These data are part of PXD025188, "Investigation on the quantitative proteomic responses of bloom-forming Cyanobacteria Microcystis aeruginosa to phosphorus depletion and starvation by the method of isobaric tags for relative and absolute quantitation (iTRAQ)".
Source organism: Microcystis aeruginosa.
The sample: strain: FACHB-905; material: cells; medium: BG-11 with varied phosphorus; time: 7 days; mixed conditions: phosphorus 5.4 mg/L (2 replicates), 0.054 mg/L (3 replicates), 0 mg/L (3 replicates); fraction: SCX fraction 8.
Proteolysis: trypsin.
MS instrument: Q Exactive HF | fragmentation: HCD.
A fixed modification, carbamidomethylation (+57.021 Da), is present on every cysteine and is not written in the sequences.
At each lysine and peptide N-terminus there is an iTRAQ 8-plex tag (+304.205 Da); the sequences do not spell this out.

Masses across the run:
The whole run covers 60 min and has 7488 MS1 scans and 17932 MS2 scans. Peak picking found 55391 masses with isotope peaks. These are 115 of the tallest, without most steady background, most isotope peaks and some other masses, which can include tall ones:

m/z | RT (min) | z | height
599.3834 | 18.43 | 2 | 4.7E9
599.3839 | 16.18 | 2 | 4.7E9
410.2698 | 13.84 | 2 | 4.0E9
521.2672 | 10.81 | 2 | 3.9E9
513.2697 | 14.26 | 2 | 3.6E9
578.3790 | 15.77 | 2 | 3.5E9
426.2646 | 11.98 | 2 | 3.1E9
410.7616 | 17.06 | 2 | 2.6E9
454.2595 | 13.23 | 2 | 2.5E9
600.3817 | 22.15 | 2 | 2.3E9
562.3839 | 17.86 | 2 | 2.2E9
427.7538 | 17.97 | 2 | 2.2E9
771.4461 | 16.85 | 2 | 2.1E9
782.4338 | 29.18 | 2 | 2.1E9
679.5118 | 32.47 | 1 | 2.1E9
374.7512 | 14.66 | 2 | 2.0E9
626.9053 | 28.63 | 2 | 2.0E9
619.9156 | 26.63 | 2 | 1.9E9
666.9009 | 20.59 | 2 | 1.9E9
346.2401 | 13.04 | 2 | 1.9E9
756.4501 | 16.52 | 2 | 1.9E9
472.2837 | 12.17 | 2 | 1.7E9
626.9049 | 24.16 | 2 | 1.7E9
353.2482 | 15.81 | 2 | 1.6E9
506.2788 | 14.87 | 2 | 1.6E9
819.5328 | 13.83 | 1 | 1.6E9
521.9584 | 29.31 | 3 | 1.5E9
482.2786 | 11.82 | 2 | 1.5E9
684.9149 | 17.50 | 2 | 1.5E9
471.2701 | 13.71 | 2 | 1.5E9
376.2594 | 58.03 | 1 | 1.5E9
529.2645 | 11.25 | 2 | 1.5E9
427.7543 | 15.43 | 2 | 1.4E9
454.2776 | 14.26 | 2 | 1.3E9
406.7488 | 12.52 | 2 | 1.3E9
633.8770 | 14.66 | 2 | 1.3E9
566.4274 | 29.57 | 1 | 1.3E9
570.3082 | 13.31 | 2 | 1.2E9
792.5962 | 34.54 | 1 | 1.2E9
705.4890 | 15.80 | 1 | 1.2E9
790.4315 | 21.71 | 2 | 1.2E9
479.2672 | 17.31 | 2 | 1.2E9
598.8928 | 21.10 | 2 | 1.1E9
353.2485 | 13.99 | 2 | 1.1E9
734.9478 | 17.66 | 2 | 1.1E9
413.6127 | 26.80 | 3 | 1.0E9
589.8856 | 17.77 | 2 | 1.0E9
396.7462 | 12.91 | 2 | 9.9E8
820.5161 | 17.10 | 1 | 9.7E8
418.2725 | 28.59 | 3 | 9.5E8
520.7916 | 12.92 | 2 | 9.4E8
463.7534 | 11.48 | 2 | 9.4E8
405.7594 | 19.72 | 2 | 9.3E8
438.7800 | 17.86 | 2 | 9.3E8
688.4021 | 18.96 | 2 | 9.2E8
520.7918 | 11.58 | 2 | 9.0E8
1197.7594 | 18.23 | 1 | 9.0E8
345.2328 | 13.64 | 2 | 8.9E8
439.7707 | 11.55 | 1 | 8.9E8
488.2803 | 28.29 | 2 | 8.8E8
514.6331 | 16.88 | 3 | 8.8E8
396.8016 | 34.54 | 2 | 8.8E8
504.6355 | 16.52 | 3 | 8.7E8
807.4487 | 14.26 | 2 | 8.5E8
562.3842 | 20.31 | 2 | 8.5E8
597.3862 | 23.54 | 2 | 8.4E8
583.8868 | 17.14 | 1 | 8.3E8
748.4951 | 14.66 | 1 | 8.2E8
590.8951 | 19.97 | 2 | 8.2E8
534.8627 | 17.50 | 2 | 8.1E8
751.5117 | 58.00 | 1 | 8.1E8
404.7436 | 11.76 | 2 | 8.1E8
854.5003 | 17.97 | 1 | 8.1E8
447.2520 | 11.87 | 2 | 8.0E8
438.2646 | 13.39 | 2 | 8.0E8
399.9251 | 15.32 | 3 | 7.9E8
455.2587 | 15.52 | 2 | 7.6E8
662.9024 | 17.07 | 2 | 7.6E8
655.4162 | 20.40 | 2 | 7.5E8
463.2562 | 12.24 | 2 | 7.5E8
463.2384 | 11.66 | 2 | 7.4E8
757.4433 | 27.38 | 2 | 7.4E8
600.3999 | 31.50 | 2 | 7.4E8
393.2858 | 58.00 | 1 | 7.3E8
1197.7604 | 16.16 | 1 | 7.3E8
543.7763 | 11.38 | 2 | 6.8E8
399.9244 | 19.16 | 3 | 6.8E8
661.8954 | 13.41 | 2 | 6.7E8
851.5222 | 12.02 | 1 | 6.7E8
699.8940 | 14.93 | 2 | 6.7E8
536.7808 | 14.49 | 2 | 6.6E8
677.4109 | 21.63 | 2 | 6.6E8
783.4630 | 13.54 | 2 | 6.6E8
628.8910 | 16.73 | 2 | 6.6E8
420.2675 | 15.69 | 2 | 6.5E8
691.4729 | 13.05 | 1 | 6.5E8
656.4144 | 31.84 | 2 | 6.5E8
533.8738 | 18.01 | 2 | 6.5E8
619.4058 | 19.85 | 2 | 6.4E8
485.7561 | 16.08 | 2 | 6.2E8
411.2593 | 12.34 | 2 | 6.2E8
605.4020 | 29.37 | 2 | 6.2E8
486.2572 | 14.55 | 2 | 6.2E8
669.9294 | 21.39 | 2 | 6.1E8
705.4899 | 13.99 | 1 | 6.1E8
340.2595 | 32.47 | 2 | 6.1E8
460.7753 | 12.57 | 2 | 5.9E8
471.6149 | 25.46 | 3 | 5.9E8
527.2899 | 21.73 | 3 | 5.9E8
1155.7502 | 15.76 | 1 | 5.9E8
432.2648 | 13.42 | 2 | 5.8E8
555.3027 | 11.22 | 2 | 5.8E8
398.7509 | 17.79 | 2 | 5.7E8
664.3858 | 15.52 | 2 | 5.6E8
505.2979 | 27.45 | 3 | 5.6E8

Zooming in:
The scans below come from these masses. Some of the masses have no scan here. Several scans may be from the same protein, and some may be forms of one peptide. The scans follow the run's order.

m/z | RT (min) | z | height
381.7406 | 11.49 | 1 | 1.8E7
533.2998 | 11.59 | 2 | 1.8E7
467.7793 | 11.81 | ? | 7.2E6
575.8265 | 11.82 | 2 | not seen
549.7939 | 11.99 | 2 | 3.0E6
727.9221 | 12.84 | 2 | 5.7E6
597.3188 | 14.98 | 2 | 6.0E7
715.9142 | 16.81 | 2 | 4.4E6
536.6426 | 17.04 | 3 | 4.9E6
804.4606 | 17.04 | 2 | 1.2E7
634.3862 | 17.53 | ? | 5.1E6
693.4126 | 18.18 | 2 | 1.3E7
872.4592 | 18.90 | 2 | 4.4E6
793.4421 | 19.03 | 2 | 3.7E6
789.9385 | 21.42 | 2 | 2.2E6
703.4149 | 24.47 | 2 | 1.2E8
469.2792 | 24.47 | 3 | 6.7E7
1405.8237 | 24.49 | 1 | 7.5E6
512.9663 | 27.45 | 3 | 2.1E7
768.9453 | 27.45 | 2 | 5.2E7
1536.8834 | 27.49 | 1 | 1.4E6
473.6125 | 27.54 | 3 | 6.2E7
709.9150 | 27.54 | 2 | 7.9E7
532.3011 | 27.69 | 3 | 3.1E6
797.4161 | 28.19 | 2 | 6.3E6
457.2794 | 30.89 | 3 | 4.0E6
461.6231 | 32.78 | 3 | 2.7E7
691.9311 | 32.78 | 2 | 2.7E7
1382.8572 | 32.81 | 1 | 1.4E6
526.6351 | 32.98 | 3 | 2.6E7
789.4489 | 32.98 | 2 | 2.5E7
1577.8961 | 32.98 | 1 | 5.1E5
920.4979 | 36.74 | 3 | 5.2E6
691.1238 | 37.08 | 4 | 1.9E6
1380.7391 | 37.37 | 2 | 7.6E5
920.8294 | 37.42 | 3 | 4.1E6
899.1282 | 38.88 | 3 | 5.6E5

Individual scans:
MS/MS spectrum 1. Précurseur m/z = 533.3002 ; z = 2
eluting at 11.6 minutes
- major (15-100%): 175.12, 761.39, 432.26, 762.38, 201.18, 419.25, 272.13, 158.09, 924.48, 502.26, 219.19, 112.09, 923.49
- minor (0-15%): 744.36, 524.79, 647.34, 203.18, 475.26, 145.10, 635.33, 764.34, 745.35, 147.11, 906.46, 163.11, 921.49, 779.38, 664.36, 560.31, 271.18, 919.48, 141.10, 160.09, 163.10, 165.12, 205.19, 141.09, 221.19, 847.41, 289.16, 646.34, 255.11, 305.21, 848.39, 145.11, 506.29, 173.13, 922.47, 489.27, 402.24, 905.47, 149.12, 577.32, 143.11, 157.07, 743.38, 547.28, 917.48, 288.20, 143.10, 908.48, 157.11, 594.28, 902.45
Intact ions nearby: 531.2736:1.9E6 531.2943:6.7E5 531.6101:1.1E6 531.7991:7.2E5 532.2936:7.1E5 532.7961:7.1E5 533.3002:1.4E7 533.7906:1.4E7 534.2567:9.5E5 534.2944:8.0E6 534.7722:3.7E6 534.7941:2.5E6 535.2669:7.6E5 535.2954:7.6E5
Assignments: 175.12 = y(1), 289.16 = y(2), 402.24 = y(3), 489.27 = y(4), 560.31 = y(5), 647.34 = y(6), 419.25 = b(1), 506.29 = b(2), 577.32 = b(3), 664.36 = b(4), 157.11 = y(1)-H2O, 158.09 = y(1)-NH3, 272.13 = y(2)-NH3, 646.34 = b(4)-H2O, 524.79 = parent-NH3++, 112.09 = imm(R-NH3), 305.21 = tag ion
Peptide: NSASLNR
Confidence: 99%

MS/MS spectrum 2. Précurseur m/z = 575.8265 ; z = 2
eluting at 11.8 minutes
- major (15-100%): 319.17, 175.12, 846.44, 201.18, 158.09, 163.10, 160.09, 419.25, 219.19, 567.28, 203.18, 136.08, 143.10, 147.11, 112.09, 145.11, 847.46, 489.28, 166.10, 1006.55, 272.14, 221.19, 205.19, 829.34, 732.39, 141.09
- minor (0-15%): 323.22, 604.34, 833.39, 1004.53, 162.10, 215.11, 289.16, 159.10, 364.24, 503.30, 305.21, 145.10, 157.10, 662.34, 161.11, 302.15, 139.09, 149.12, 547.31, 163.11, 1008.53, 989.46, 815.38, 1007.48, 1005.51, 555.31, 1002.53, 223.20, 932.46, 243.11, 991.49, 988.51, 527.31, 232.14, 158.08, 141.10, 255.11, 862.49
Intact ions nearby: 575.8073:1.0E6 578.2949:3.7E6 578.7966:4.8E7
Assignments: 175.12 = y(1), 289.16 = y(2), 503.30 = y(4), 604.34 = y(5), 732.39 = y(6), 419.25 = b(1), 547.31 = b(2), 862.49 = b(5), 158.09 = y(1)-NH3, 272.14 = y(2)-NH3, 112.09 = imm(R-NH3), 305.21 = tag ion
Peptide: NQTTLNR
Confidence: 95%

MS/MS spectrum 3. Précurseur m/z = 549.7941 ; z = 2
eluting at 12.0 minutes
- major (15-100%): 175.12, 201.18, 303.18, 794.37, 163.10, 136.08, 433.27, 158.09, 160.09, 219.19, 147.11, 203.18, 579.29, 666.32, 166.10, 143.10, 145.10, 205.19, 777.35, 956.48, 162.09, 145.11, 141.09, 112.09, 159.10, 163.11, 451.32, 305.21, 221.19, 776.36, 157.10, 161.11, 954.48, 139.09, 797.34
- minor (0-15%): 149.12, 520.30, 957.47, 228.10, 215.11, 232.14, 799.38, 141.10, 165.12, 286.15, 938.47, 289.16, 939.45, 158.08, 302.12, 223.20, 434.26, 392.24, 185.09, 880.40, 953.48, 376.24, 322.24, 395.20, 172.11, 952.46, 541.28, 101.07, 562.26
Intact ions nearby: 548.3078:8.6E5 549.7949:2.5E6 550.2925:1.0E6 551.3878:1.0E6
Assignments: 175.12 = y(1), 232.14 = y(2), 395.20 = y(3), 579.29 = y(5), 666.32 = y(6), 433.27 = b(1), 520.30 = b(2), 158.09 = y(1)-NH3, 215.11 = y(2)-NH3, 562.26 = y(5)-NH3, 541.28 = parent-NH3++, 101.07 = imm(Q), 112.09 = imm(R-NH3), 136.08 = imm(Y)
Peptide: QSPSYGR
Confidence: 95%

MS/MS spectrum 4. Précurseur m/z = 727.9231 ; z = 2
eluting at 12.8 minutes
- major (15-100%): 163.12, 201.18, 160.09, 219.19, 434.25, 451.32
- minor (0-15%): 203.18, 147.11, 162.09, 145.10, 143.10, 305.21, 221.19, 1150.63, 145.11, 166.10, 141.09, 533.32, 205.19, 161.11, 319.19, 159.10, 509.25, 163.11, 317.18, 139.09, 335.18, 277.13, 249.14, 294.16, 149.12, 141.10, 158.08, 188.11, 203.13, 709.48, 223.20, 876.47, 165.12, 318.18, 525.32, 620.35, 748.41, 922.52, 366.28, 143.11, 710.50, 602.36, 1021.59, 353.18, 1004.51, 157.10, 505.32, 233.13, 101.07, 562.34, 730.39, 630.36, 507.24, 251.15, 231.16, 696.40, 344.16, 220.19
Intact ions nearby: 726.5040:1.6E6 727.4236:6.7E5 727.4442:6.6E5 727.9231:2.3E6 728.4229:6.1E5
Assignments: 451.32 = y(1), 922.52 = y(5), 1021.59 = y(6), 434.25 = b(1), 533.32 = b(2), 620.35 = b(3), 748.41 = b(4), 876.47 = b(5), 101.07 = imm(Q), 305.21 = tag ion
Peptide: EVSQQQK
Confidence: 85%

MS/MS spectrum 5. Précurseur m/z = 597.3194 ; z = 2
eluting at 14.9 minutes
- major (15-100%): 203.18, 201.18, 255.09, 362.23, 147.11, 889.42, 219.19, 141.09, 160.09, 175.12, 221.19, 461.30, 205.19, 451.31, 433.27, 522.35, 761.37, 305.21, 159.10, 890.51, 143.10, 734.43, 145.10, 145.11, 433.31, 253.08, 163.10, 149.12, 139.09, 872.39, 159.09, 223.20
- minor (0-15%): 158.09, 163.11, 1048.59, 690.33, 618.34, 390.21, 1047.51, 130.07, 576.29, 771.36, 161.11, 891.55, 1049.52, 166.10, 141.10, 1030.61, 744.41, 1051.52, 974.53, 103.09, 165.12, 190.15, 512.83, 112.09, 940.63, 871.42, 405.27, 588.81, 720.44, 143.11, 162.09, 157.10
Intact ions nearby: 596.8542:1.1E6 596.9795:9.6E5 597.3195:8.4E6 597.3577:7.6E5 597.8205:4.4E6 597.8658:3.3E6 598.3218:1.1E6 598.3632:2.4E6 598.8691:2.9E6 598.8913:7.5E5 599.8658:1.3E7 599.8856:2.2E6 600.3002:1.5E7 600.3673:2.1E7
Assignments: 175.12 = y(1), 390.21 = y(4), 576.29 = y(5), 690.33 = y(6), 761.37 = y(7), 433.27 = b(1), 618.34 = b(3), 158.09 = y(1)-NH3, 405.27 = a(1), 588.81 = parent-NH3++, 112.09 = imm(R-NH3), 159.09 = imm(W)
Peptide: QANWGSAR
Confidence: 80%

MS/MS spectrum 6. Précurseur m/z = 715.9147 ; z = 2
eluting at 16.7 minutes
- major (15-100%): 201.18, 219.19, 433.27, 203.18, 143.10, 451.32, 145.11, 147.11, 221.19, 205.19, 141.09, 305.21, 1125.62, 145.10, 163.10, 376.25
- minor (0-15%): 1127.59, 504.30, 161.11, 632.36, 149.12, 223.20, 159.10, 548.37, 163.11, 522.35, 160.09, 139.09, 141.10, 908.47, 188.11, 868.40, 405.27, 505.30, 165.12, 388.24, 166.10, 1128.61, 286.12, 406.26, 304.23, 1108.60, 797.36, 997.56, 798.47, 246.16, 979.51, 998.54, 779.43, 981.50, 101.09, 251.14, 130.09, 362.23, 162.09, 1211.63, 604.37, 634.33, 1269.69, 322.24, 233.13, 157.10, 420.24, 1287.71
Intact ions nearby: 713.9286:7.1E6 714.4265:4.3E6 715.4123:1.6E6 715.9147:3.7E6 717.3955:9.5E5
Assignments: 451.32 = y(1), 522.35 = y(2), 798.47 = y(4), 997.56 = y(6), 433.27 = b(1), 504.30 = b(2), 632.36 = b(3), 779.43 = b(4), 908.47 = b(5), 979.51 = b(6), 405.27 = a(1), 604.37 = a(3), 305.21 = tag ion
Peptide: QAQFEAK picked at isotope +1
Confidence: 98%

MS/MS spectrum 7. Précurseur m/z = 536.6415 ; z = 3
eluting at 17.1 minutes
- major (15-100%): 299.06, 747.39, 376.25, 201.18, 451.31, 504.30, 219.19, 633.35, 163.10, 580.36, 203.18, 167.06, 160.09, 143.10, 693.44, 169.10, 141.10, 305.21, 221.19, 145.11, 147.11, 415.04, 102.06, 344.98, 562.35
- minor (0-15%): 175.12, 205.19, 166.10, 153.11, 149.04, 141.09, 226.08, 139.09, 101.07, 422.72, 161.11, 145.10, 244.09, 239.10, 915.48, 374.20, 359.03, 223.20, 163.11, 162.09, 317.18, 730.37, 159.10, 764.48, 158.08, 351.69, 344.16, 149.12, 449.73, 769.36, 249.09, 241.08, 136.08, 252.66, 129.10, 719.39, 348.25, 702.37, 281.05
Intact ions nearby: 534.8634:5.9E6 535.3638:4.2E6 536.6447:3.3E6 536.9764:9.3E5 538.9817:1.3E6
Assignments: 451.31 = y(1), 580.36 = y(2), 693.44 = y(3), 764.48 = y(4), 376.25 = b(1), 504.30 = b(2), 633.35 = b(3), 747.39 = b(4), 915.48 = b(6), 562.35 = y(2)-H2O, 730.37 = b(4)-NH3, 348.25 = a(1), 719.39 = a(4), 101.07 = imm(Q), 102.06 = imm(E), 305.21 = tag ion
Peptide: AQENPALEK
Confidence: 99%

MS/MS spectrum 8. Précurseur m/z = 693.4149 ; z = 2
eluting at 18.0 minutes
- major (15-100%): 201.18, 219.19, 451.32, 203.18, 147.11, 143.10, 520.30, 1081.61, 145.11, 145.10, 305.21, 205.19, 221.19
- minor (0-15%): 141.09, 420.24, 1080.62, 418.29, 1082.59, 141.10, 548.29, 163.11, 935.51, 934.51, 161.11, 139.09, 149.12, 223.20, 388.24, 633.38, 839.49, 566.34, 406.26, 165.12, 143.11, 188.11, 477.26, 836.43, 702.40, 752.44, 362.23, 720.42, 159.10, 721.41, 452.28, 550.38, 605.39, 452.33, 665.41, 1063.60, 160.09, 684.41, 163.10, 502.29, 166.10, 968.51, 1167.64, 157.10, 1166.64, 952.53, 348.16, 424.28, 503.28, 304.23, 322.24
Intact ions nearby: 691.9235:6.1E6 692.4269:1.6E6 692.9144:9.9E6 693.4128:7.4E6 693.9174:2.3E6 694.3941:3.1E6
Assignments: 451.32 = y(1), 566.34 = y(2), 665.41 = y(3), 752.44 = y(4), 406.26 = b(1), 520.30 = b(2), 633.38 = b(3), 720.42 = b(4), 934.51 = b(6), 502.29 = b(2)-H2O, 503.28 = b(2)-NH3, 702.40 = b(4)-H2O, 605.39 = a(3), 684.41 = parent-NH3++, 305.21 = tag ion, 935.51 = b(6) M+1
Peptide: TNLSVDK picked at isotope +1
Confidence: 99%

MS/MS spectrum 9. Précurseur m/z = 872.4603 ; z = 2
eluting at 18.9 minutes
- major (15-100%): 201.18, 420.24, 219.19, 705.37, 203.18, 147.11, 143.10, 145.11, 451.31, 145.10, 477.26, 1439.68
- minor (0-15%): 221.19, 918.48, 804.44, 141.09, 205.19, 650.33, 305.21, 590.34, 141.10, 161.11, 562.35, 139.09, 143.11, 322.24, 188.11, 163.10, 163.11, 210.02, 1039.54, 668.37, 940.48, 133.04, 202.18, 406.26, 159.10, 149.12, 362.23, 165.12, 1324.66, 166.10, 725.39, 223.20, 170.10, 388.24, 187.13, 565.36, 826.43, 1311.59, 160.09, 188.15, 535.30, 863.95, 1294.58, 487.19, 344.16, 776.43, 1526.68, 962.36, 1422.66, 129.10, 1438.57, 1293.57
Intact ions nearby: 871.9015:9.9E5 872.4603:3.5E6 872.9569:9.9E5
Assignments: 451.31 = y(1), 565.36 = y(2), 725.39 = y(3), 826.43 = y(4), 940.48 = y(5), 1039.54 = y(6), 1324.66 = y(9), 420.24 = b(1), 477.26 = b(2), 590.34 = b(3), 705.37 = b(4), 804.44 = b(5), 918.48 = b(6), 1293.57 = b(9), 562.35 = a(3), 863.95 = parent-NH3++, 133.04 = imm(C(cam)), 305.21 = tag ion, 1294.58 = b(9) M+1
Peptide: DGLDVNTCNK
Confidence: 99%

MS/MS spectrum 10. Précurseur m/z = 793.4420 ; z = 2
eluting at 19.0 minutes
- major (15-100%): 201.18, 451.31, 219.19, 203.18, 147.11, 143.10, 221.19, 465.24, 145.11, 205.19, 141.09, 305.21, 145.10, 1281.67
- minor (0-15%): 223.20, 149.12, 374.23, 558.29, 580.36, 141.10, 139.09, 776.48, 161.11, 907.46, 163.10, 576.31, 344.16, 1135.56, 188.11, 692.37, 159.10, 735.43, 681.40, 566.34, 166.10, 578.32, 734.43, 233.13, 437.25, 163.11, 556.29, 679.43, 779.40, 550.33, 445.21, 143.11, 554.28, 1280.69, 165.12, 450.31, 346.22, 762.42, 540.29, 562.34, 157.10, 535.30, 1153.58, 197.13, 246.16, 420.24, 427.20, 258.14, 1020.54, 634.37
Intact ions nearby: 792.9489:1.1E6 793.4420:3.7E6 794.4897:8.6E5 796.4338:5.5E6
Assignments: 451.31 = y(1), 566.34 = y(2), 679.43 = y(3), 465.24 = b(1), 578.32 = b(2), 692.37 = b(3), 779.40 = b(4), 907.46 = b(5), 1020.54 = b(6), 1135.56 = b(7), 437.25 = a(1), 550.33 = a(2), 305.21 = tag ion
Peptide: CINSQIDK
Confidence: 99%

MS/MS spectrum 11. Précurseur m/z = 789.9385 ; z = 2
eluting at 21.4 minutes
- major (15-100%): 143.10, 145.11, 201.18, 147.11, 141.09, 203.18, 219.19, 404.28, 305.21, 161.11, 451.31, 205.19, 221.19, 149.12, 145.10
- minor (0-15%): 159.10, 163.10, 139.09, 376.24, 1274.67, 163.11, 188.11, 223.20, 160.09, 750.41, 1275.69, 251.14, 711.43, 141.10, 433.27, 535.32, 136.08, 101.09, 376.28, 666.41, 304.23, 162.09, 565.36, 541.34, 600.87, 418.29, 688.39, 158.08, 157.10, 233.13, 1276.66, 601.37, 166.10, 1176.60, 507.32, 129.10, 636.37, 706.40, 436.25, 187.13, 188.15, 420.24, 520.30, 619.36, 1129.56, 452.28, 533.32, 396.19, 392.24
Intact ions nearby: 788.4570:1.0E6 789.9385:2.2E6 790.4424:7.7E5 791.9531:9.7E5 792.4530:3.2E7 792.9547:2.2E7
Assignments: 451.31 = y(1), 565.36 = y(2), 666.41 = y(3), 404.28 = b(1), 535.32 = b(2), 636.37 = b(3), 750.41 = b(4), 376.28 = a(1), 507.32 = a(2), 136.08 = imm(Y), 305.21 = tag ion
Peptide: VMTNYTNK
Confidence: 85%

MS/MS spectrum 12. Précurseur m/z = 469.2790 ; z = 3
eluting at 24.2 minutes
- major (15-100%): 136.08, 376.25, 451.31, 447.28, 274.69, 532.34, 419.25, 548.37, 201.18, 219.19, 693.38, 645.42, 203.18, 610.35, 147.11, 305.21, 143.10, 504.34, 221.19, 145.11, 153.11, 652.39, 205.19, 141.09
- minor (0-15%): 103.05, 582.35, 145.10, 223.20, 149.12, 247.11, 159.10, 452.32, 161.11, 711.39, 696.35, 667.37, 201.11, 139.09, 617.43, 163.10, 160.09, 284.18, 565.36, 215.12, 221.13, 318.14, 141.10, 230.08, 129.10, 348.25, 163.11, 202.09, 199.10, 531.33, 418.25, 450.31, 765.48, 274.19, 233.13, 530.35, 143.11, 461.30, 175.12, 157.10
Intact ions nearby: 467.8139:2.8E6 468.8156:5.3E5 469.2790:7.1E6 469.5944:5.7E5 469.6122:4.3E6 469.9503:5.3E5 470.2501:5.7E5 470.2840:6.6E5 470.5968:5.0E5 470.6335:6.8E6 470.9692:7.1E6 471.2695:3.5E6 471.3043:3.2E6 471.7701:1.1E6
Assignments: 451.31 = y(1), 548.37 = y(2), 274.69 = y(2)++, 376.25 = b(1), 447.28 = b(2), 610.35 = b(3), 711.39 = b(4), 530.35 = y(2)-H2O, 693.38 = b(4)-H2O, 348.25 = a(1), 582.35 = a(3), 136.08 = imm(Y), 305.21 = tag ion
Peptide: AAYTFPK
Confidence: 98%

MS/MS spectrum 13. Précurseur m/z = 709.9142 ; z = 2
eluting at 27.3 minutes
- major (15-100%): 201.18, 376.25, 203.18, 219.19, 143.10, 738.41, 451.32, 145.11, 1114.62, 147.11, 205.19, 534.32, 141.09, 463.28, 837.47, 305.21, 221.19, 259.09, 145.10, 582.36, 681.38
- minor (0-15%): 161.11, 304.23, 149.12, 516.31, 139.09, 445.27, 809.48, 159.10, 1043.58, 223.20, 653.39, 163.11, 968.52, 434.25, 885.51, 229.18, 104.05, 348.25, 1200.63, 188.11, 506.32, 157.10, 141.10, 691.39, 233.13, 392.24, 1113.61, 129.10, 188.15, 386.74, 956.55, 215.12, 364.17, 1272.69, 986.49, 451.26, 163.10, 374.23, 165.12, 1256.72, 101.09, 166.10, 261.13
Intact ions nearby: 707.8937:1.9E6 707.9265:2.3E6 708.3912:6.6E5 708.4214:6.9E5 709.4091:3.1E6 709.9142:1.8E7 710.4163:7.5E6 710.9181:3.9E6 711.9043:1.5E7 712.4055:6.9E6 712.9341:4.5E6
Assignments: 451.32 = y(1), 582.36 = y(2), 885.51 = y(5), 956.55 = y(6), 1043.58 = y(7), 376.25 = b(1), 463.28 = b(2), 534.32 = b(3), 681.38 = b(4), 738.41 = b(5), 837.47 = b(6), 968.52 = b(7), 445.27 = b(2)-H2O, 516.31 = b(3)-H2O, 348.25 = a(1), 506.32 = a(3), 653.39 = a(4), 809.48 = a(6), 104.05 = imm(M), 305.21 = tag ion
Peptide: ASAFGVMK
Confidence: 99%

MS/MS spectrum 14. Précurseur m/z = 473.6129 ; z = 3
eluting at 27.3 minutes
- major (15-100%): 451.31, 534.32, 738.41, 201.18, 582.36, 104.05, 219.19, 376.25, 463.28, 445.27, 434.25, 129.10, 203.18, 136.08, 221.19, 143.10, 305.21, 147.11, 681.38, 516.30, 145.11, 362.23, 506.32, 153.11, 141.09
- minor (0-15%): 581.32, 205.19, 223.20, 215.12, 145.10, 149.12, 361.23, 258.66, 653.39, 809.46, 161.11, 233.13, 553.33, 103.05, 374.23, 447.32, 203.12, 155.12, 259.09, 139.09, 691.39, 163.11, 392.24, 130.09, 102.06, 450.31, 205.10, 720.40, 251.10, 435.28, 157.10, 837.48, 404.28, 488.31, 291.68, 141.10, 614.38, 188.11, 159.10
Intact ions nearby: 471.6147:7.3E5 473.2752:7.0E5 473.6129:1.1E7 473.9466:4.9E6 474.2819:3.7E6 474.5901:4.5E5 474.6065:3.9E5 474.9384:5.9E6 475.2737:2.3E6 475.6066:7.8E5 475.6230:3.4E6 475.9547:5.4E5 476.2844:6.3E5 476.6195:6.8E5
The same neutral mass as scan 13, in a different charge state and at about the same time. The peaks in common include scan 13's b(1), b(2), b(3), b(4), b(5), b(6), y(1) and y(2).
Assignments: 451.31 = y(1), 582.36 = y(2), 291.68 = y(2)++, 376.25 = b(1), 463.28 = b(2), 534.32 = b(3), 681.38 = b(4), 738.41 = b(5), 837.48 = b(6), 445.27 = b(2)-H2O, 516.30 = b(3)-H2O, 435.28 = a(2), 506.32 = a(3), 653.39 = a(4), 129.10 = GV-CO internal, 157.10 = GV internal, 205.10 = FG internal, 104.05 = imm(M), 305.21 = tag ion
Peptide: ASAFGVMK
Confidence: 99%

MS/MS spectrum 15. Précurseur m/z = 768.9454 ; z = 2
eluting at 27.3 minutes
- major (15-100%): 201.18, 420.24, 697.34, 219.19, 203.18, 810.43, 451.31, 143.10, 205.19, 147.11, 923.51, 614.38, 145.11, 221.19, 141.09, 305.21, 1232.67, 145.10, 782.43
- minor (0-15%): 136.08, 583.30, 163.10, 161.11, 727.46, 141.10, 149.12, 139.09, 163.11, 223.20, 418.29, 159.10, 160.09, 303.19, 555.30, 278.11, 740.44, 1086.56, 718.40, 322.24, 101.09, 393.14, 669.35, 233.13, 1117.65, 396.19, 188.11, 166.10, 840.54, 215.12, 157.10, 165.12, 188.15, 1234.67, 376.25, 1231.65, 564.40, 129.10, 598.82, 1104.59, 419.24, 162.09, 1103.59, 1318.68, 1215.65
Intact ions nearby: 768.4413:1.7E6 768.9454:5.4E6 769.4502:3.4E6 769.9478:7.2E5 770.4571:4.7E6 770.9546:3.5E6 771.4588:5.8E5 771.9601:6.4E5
Assignments: 451.31 = y(1), 614.38 = y(2), 727.46 = y(3), 840.54 = y(4), 1117.65 = y(6), 420.24 = b(1), 583.30 = b(2), 697.34 = b(3), 810.43 = b(4), 923.51 = b(5), 1086.56 = b(6), 555.30 = a(2), 669.35 = a(3), 782.43 = a(4), 136.08 = imm(Y), 305.21 = tag ion
Peptide: DYNIIYK
Confidence: 90%

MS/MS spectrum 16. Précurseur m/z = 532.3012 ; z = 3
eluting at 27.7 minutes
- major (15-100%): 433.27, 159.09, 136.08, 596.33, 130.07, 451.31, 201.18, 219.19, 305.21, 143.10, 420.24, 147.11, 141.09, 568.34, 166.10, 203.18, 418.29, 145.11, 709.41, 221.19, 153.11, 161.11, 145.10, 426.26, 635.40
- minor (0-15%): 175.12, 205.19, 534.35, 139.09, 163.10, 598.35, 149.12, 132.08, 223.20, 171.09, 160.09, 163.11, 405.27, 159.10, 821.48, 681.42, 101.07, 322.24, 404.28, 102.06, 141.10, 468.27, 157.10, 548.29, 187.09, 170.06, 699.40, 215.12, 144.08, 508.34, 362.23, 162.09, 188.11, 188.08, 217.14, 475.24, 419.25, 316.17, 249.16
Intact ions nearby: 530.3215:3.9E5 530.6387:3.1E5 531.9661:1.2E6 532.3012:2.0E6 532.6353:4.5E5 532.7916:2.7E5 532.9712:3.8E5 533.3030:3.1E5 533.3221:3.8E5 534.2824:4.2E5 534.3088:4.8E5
Assignments: 451.31 = y(1), 598.35 = y(2), 699.40 = y(3), 433.27 = b(1), 596.33 = b(2), 709.41 = b(3), 534.35 = y(2)-CH4SO, 635.40 = y(3)-CH4SO, 821.48 = y(4)-CH4SO, 405.27 = a(1), 568.34 = a(2), 681.42 = a(3), 101.07 = imm(Q), 136.08 = imm(Y), 159.09 = imm(W), 305.21 = tag ion
Peptide: QYIWTM(ox)K picked at isotope +1
Confidence: 99%

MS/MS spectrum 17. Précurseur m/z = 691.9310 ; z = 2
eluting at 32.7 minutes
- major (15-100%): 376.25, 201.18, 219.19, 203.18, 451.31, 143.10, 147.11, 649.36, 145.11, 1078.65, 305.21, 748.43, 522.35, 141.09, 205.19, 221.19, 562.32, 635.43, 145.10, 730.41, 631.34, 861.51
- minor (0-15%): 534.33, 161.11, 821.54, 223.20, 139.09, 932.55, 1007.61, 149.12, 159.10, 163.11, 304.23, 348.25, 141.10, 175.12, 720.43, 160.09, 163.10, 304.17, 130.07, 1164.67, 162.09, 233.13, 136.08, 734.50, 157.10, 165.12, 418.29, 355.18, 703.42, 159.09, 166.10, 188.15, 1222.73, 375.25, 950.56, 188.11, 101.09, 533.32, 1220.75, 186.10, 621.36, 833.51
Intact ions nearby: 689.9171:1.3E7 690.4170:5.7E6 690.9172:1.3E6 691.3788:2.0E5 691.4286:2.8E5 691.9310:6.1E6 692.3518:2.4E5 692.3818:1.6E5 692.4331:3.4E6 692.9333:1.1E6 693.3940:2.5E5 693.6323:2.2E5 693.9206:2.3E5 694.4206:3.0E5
Assignments: 451.31 = y(1), 522.35 = y(2), 635.43 = y(3), 734.50 = y(4), 821.54 = y(5), 1007.61 = y(6), 376.25 = b(1), 562.32 = b(2), 649.36 = b(3), 748.43 = b(4), 861.51 = b(5), 932.55 = b(6), 631.34 = b(3)-H2O, 730.41 = b(4)-H2O, 348.25 = a(1), 534.33 = a(2), 621.36 = a(3), 720.43 = a(4), 833.51 = a(5), 159.09 = imm(W)
Peptide: AWSVLAK
Confidence: 95%

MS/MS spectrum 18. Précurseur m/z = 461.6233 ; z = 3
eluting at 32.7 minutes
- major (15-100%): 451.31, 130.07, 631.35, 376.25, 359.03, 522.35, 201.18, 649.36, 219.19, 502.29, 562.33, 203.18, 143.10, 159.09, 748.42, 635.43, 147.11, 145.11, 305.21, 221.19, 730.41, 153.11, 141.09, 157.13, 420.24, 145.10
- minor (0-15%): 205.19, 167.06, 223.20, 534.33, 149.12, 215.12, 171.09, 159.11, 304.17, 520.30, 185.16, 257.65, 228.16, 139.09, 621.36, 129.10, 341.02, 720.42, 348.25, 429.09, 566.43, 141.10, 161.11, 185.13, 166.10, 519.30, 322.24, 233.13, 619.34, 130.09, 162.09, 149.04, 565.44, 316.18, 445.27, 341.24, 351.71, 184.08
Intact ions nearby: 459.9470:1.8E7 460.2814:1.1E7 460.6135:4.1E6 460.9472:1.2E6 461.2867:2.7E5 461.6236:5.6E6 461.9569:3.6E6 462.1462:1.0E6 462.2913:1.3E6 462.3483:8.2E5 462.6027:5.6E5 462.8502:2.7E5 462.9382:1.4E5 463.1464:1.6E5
The same neutral mass as scan 17, at another charge and at about the same time. Shared peaks include scan 17's b(1), b(2), b(3), b(4), y(1), y(2) and y(3).
Assignments: 451.31 = y(1), 522.35 = y(2), 635.43 = y(3), 376.25 = b(1), 562.33 = b(2), 649.36 = b(3), 748.42 = b(4), 631.35 = b(3)-H2O, 730.41 = b(4)-H2O, 348.25 = a(1), 534.33 = a(2), 621.36 = a(3), 157.13 = LA-CO internal, 185.13 = LA internal, 159.09 = imm(W), 305.21 = tag ion
Peptide: AWSVLAK
Confidence: 95%

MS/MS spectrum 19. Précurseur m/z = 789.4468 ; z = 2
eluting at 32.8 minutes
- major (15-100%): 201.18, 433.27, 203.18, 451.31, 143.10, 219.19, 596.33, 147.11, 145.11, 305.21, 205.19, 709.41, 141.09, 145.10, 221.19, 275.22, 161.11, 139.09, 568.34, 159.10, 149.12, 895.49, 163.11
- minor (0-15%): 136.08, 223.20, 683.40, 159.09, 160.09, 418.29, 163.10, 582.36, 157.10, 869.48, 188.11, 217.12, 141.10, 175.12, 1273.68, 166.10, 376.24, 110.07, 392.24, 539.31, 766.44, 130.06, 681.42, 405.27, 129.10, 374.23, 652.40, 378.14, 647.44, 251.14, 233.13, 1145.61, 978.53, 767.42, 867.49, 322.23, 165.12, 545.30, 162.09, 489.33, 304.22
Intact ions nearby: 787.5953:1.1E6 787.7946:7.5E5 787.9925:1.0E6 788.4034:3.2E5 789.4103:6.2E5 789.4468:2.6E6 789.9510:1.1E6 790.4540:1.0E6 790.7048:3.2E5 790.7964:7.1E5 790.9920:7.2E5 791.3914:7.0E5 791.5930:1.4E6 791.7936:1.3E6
Assignments: 451.31 = y(1), 582.36 = y(2), 683.40 = y(3), 869.48 = y(4), 433.27 = b(1), 596.33 = b(2), 709.41 = b(3), 895.49 = b(4), 978.53 = b(5)-H2O, 405.27 = a(1), 568.34 = a(2), 681.42 = a(3), 136.08 = imm(Y), 159.09 = imm(W), 305.21 = tag ion
Peptide: QYIWTMK
Confidence: 99%

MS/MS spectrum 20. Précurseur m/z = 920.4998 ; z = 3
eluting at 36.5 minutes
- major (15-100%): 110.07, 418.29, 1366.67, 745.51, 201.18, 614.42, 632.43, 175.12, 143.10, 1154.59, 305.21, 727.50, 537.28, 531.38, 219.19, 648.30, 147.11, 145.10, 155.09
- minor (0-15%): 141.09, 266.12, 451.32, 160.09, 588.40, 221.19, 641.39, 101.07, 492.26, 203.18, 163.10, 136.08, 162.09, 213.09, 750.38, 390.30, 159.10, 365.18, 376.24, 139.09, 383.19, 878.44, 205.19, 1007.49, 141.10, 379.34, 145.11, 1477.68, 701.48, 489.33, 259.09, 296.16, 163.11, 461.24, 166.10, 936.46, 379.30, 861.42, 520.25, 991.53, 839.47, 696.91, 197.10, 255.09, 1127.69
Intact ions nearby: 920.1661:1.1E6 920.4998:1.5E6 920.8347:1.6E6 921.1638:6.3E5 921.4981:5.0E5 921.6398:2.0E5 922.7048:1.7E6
Assignments: 175.12 = y(1), 537.28 = y(4), 750.38 = y(6), 878.44 = y(7), 991.53 = y(8), 1154.59 = y(9), 1366.67 = y(11), 1007.49 = y(17)++, 418.29 = b(1), 531.38 = b(2), 632.43 = b(3), 745.51 = b(4), 1127.69 = b(8), 696.91 = b(10)++, 520.25 = y(4)-NH3, 861.42 = y(7)-NH3, 1477.68 = y(12)-NH3, 614.42 = b(3)-H2O, 727.50 = b(4)-H2O, 390.30 = a(1), 213.09 = PD internal, 266.12 = HQ internal, 296.16 = PPT internal, 383.19 = PPTS internal, 648.30 = PPTSHQ internal, 101.07 = imm(Q), 110.07 = imm(H), 136.08 = imm(Y)
Peptide: ILTLPPTSHQPDYLQVNSQFR picked at isotope +1
Confidence: 99%

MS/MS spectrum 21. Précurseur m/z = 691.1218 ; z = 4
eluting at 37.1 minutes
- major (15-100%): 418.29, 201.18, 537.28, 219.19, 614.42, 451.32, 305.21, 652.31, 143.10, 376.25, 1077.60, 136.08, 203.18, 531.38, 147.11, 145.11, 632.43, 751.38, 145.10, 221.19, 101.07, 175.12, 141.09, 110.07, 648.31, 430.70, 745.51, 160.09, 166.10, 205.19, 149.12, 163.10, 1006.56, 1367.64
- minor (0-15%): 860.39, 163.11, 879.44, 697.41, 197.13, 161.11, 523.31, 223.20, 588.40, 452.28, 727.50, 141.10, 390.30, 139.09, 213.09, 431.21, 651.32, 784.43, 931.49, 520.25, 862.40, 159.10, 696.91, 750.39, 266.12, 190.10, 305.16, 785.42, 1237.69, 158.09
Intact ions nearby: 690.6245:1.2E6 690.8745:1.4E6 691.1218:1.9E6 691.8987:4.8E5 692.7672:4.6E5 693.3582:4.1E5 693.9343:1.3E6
Assignments: 175.12 = y(1), 537.28 = y(4), 652.31 = y(5), 751.38 = y(6), 879.44 = y(7), 1367.64 = y(11), 418.29 = b(1), 531.38 = b(2), 632.43 = b(3), 745.51 = b(4), 696.91 = b(10)++, 158.09 = y(1)-NH3, 305.16 = y(2)-NH3, 520.25 = y(4)-NH3, 862.40 = y(7)-NH3, 614.42 = b(3)-H2O, 727.50 = b(4)-H2O, 390.30 = a(1), 648.31 = PPTSHQ internal, 101.07 = imm(Q), 110.07 = imm(H), 136.08 = imm(Y), 305.21 = tag ion, 697.41 = b(10)++ M+1
Peptide: ILTLPPTSHQPDYLQVN(deam)SQFR picked at isotope +2
Confidence: 90%

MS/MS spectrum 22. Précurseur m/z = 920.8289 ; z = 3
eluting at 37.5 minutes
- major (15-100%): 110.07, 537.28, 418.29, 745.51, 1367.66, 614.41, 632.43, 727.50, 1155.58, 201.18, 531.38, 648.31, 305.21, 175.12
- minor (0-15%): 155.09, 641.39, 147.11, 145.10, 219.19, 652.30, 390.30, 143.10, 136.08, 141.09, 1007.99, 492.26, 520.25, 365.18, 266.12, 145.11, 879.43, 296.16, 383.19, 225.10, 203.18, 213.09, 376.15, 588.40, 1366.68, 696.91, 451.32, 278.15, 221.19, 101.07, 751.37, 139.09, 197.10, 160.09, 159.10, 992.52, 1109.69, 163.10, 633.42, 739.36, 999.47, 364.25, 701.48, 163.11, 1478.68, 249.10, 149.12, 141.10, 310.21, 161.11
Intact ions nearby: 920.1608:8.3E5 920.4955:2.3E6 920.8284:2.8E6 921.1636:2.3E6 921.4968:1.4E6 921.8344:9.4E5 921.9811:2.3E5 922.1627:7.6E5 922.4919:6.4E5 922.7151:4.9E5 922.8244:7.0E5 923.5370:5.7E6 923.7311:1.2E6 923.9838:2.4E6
Assignments: 175.12 = y(1), 537.28 = y(4), 652.30 = y(5), 751.37 = y(6), 879.43 = y(7), 992.52 = y(8), 1155.58 = y(9), 1367.66 = y(11), 1007.99 = y(17)++, 418.29 = b(1), 531.38 = b(2), 632.43 = b(3), 745.51 = b(4), 696.91 = b(10)++, 520.25 = y(4)-NH3, 1478.68 = y(12)-NH3, 739.36 = y(12)-H2O++, 999.47 = y(17)-NH3++, 614.41 = b(3)-H2O, 727.50 = b(4)-H2O, 1109.69 = b(8)-H2O, 390.30 = a(1), 197.10 = SH-CO internal, 213.09 = PD internal, 225.10 = SH internal, 266.12 = HQ internal, 278.15 = PPT-H2O internal, 296.16 = PPT internal, 376.15 = PDY internal, 383.19 = PPTS internal, 648.31 = PPTSHQ internal, 101.07 = imm(Q), 110.07 = imm(H), 136.08 = imm(Y)
Peptide: ILTLPPTSHQPDYLQVN(deam)SQFR picked at isotope +1
Confidence: 90%

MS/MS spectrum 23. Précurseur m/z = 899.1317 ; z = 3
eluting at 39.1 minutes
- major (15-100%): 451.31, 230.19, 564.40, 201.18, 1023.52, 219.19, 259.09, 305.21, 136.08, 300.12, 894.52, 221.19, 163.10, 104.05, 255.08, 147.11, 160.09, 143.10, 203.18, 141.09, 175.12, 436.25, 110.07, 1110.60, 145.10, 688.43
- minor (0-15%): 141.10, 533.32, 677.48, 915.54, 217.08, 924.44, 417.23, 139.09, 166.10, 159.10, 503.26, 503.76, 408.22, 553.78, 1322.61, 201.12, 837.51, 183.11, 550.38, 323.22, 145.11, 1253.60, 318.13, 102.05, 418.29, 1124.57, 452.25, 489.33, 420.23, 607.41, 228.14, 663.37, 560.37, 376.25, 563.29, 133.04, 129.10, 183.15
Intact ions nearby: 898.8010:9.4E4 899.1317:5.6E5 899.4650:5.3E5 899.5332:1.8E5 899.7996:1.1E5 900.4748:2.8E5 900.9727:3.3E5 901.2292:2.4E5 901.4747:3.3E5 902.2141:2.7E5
Assignments: 451.31 = y(1), 564.40 = y(2), 677.48 = y(3), 837.51 = y(4), 894.52 = y(5), 1110.60 = y(7), 436.25 = b(1), 663.37 = b(3), 924.44 = b(5), 1023.52 = b(6), 1124.57 = b(7), 1253.60 = b(8), 1322.61 = b(9)-H2O, 300.12 = TES-H2O internal, 318.13 = TES internal, 102.05 = imm(E), 104.05 = imm(M), 133.04 = imm(C(cam)), 305.21 = tag ion
Peptide: MLNCTVTESMISEGCILK picked at isotope +1
Confidence: 99%

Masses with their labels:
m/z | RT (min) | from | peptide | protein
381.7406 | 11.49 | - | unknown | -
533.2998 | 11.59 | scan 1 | NSASLNR | glgC
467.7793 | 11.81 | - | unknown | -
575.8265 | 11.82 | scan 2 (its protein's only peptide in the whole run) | NQTTLNR | Uncharacterized protein (B0JMN8) (rests on one peptide)
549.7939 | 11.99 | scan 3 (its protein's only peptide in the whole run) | QSPSYGR | HRNR of Homo sapiens, a contaminant (rests on one peptide)
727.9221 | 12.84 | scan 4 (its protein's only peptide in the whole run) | EVSQQQK | DUF3782 domain-containing protein (B0JY87) (rests on one peptide)
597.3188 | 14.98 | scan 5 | QANWGSAR (uncertain) | Bicarbonate transport system substrate-binding protein (B0JXJ4), if the peptide is right
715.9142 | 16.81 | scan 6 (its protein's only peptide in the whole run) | QAQFEAK picked at isotope +1 | sphX (rests on one peptide)
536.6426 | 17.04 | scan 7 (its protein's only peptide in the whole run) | AQENPALEK | sphX (rests on one peptide)
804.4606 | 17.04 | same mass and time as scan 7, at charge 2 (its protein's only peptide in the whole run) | AQENPALEK | sphX (rests on one peptide)
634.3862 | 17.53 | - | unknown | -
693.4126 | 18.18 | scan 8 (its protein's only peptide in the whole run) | TNLSVDK picked at isotope +1 | gvpN (rests on one peptide)
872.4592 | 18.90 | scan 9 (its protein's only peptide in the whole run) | DGLDVNTCNK | bioU (rests on one peptide)
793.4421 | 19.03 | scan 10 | CINSQIDK | glgC
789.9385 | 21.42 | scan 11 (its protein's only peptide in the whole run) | VMTNYTNK | Glycosyl transferase group 1 (B0JW00) (rests on one peptide)
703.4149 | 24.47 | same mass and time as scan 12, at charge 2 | AAYTFPK | Bicarbonate transport system substrate-binding protein (B0JXJ4)
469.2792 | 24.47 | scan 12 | AAYTFPK | Bicarbonate transport system substrate-binding protein (B0JXJ4)
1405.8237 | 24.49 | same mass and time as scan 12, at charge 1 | AAYTFPK | Bicarbonate transport system substrate-binding protein (B0JXJ4)
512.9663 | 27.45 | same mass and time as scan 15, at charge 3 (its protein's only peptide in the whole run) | DYNIIYK | infB (rests on one peptide)
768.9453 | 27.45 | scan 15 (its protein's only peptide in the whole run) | DYNIIYK | infB (rests on one peptide)
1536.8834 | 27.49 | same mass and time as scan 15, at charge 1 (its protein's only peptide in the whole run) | DYNIIYK | infB (rests on one peptide)
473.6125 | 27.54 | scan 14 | ASAFGVMK | glgC
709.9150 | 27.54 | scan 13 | ASAFGVMK | glgC
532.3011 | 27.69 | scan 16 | QYIWTM(ox)K picked at isotope +1 | glgC
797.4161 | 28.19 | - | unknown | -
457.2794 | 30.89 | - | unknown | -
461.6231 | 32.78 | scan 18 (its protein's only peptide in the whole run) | AWSVLAK | DUF3352 domain-containing protein (B0JV86) (rests on one peptide)
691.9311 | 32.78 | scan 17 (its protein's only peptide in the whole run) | AWSVLAK | DUF3352 domain-containing protein (B0JV86) (rests on one peptide)
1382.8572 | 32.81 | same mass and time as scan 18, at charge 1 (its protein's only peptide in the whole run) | AWSVLAK | DUF3352 domain-containing protein (B0JV86) (rests on one peptide)
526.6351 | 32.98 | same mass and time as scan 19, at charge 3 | QYIWTMK | glgC
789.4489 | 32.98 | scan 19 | QYIWTMK | glgC
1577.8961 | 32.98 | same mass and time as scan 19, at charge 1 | QYIWTMK | glgC
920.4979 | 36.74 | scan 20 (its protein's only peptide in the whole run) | ILTLPPTSHQPDYLQVNSQFR picked at isotope +1 | gvpN (rests on one peptide)
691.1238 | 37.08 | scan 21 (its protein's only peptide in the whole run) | ILTLPPTSHQPDYLQVN(deam)SQFR picked at isotope +2 | gvpN (rests on one peptide)
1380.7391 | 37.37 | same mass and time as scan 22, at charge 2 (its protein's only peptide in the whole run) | ILTLPPTSHQPDYLQVN(deam)SQFR picked at isotope +1 | gvpN (rests on one peptide)
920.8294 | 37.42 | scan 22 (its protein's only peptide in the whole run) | ILTLPPTSHQPDYLQVN(deam)SQFR picked at isotope +1 | gvpN (rests on one peptide)
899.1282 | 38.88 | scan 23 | MLNCTVTESMISEGCILK picked at isotope +1 | glgC

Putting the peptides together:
- Scans 1, 10, 13, 14, 16, 19 and 23: 5 peptides of Glucose-1-phosphate adenylyltransferase (glgC, B0JJI5). These scans cover residues 45-52, 60-66, 106-112, 158-165 and 301-318 of its 429 residues.
- Scans 6 and 7: 2 peptides of Phosphate-binding protein (sphX, B0JWI1). These scans cover residues 271-279 and 338-344 of its 344 residues.
- Scans 8, 20, 21 and 22: 2 peptides of Gas vesicle protein (gvpN, B0JPL1). These scans cover residues 152-172 and 282-288 of its 346 residues.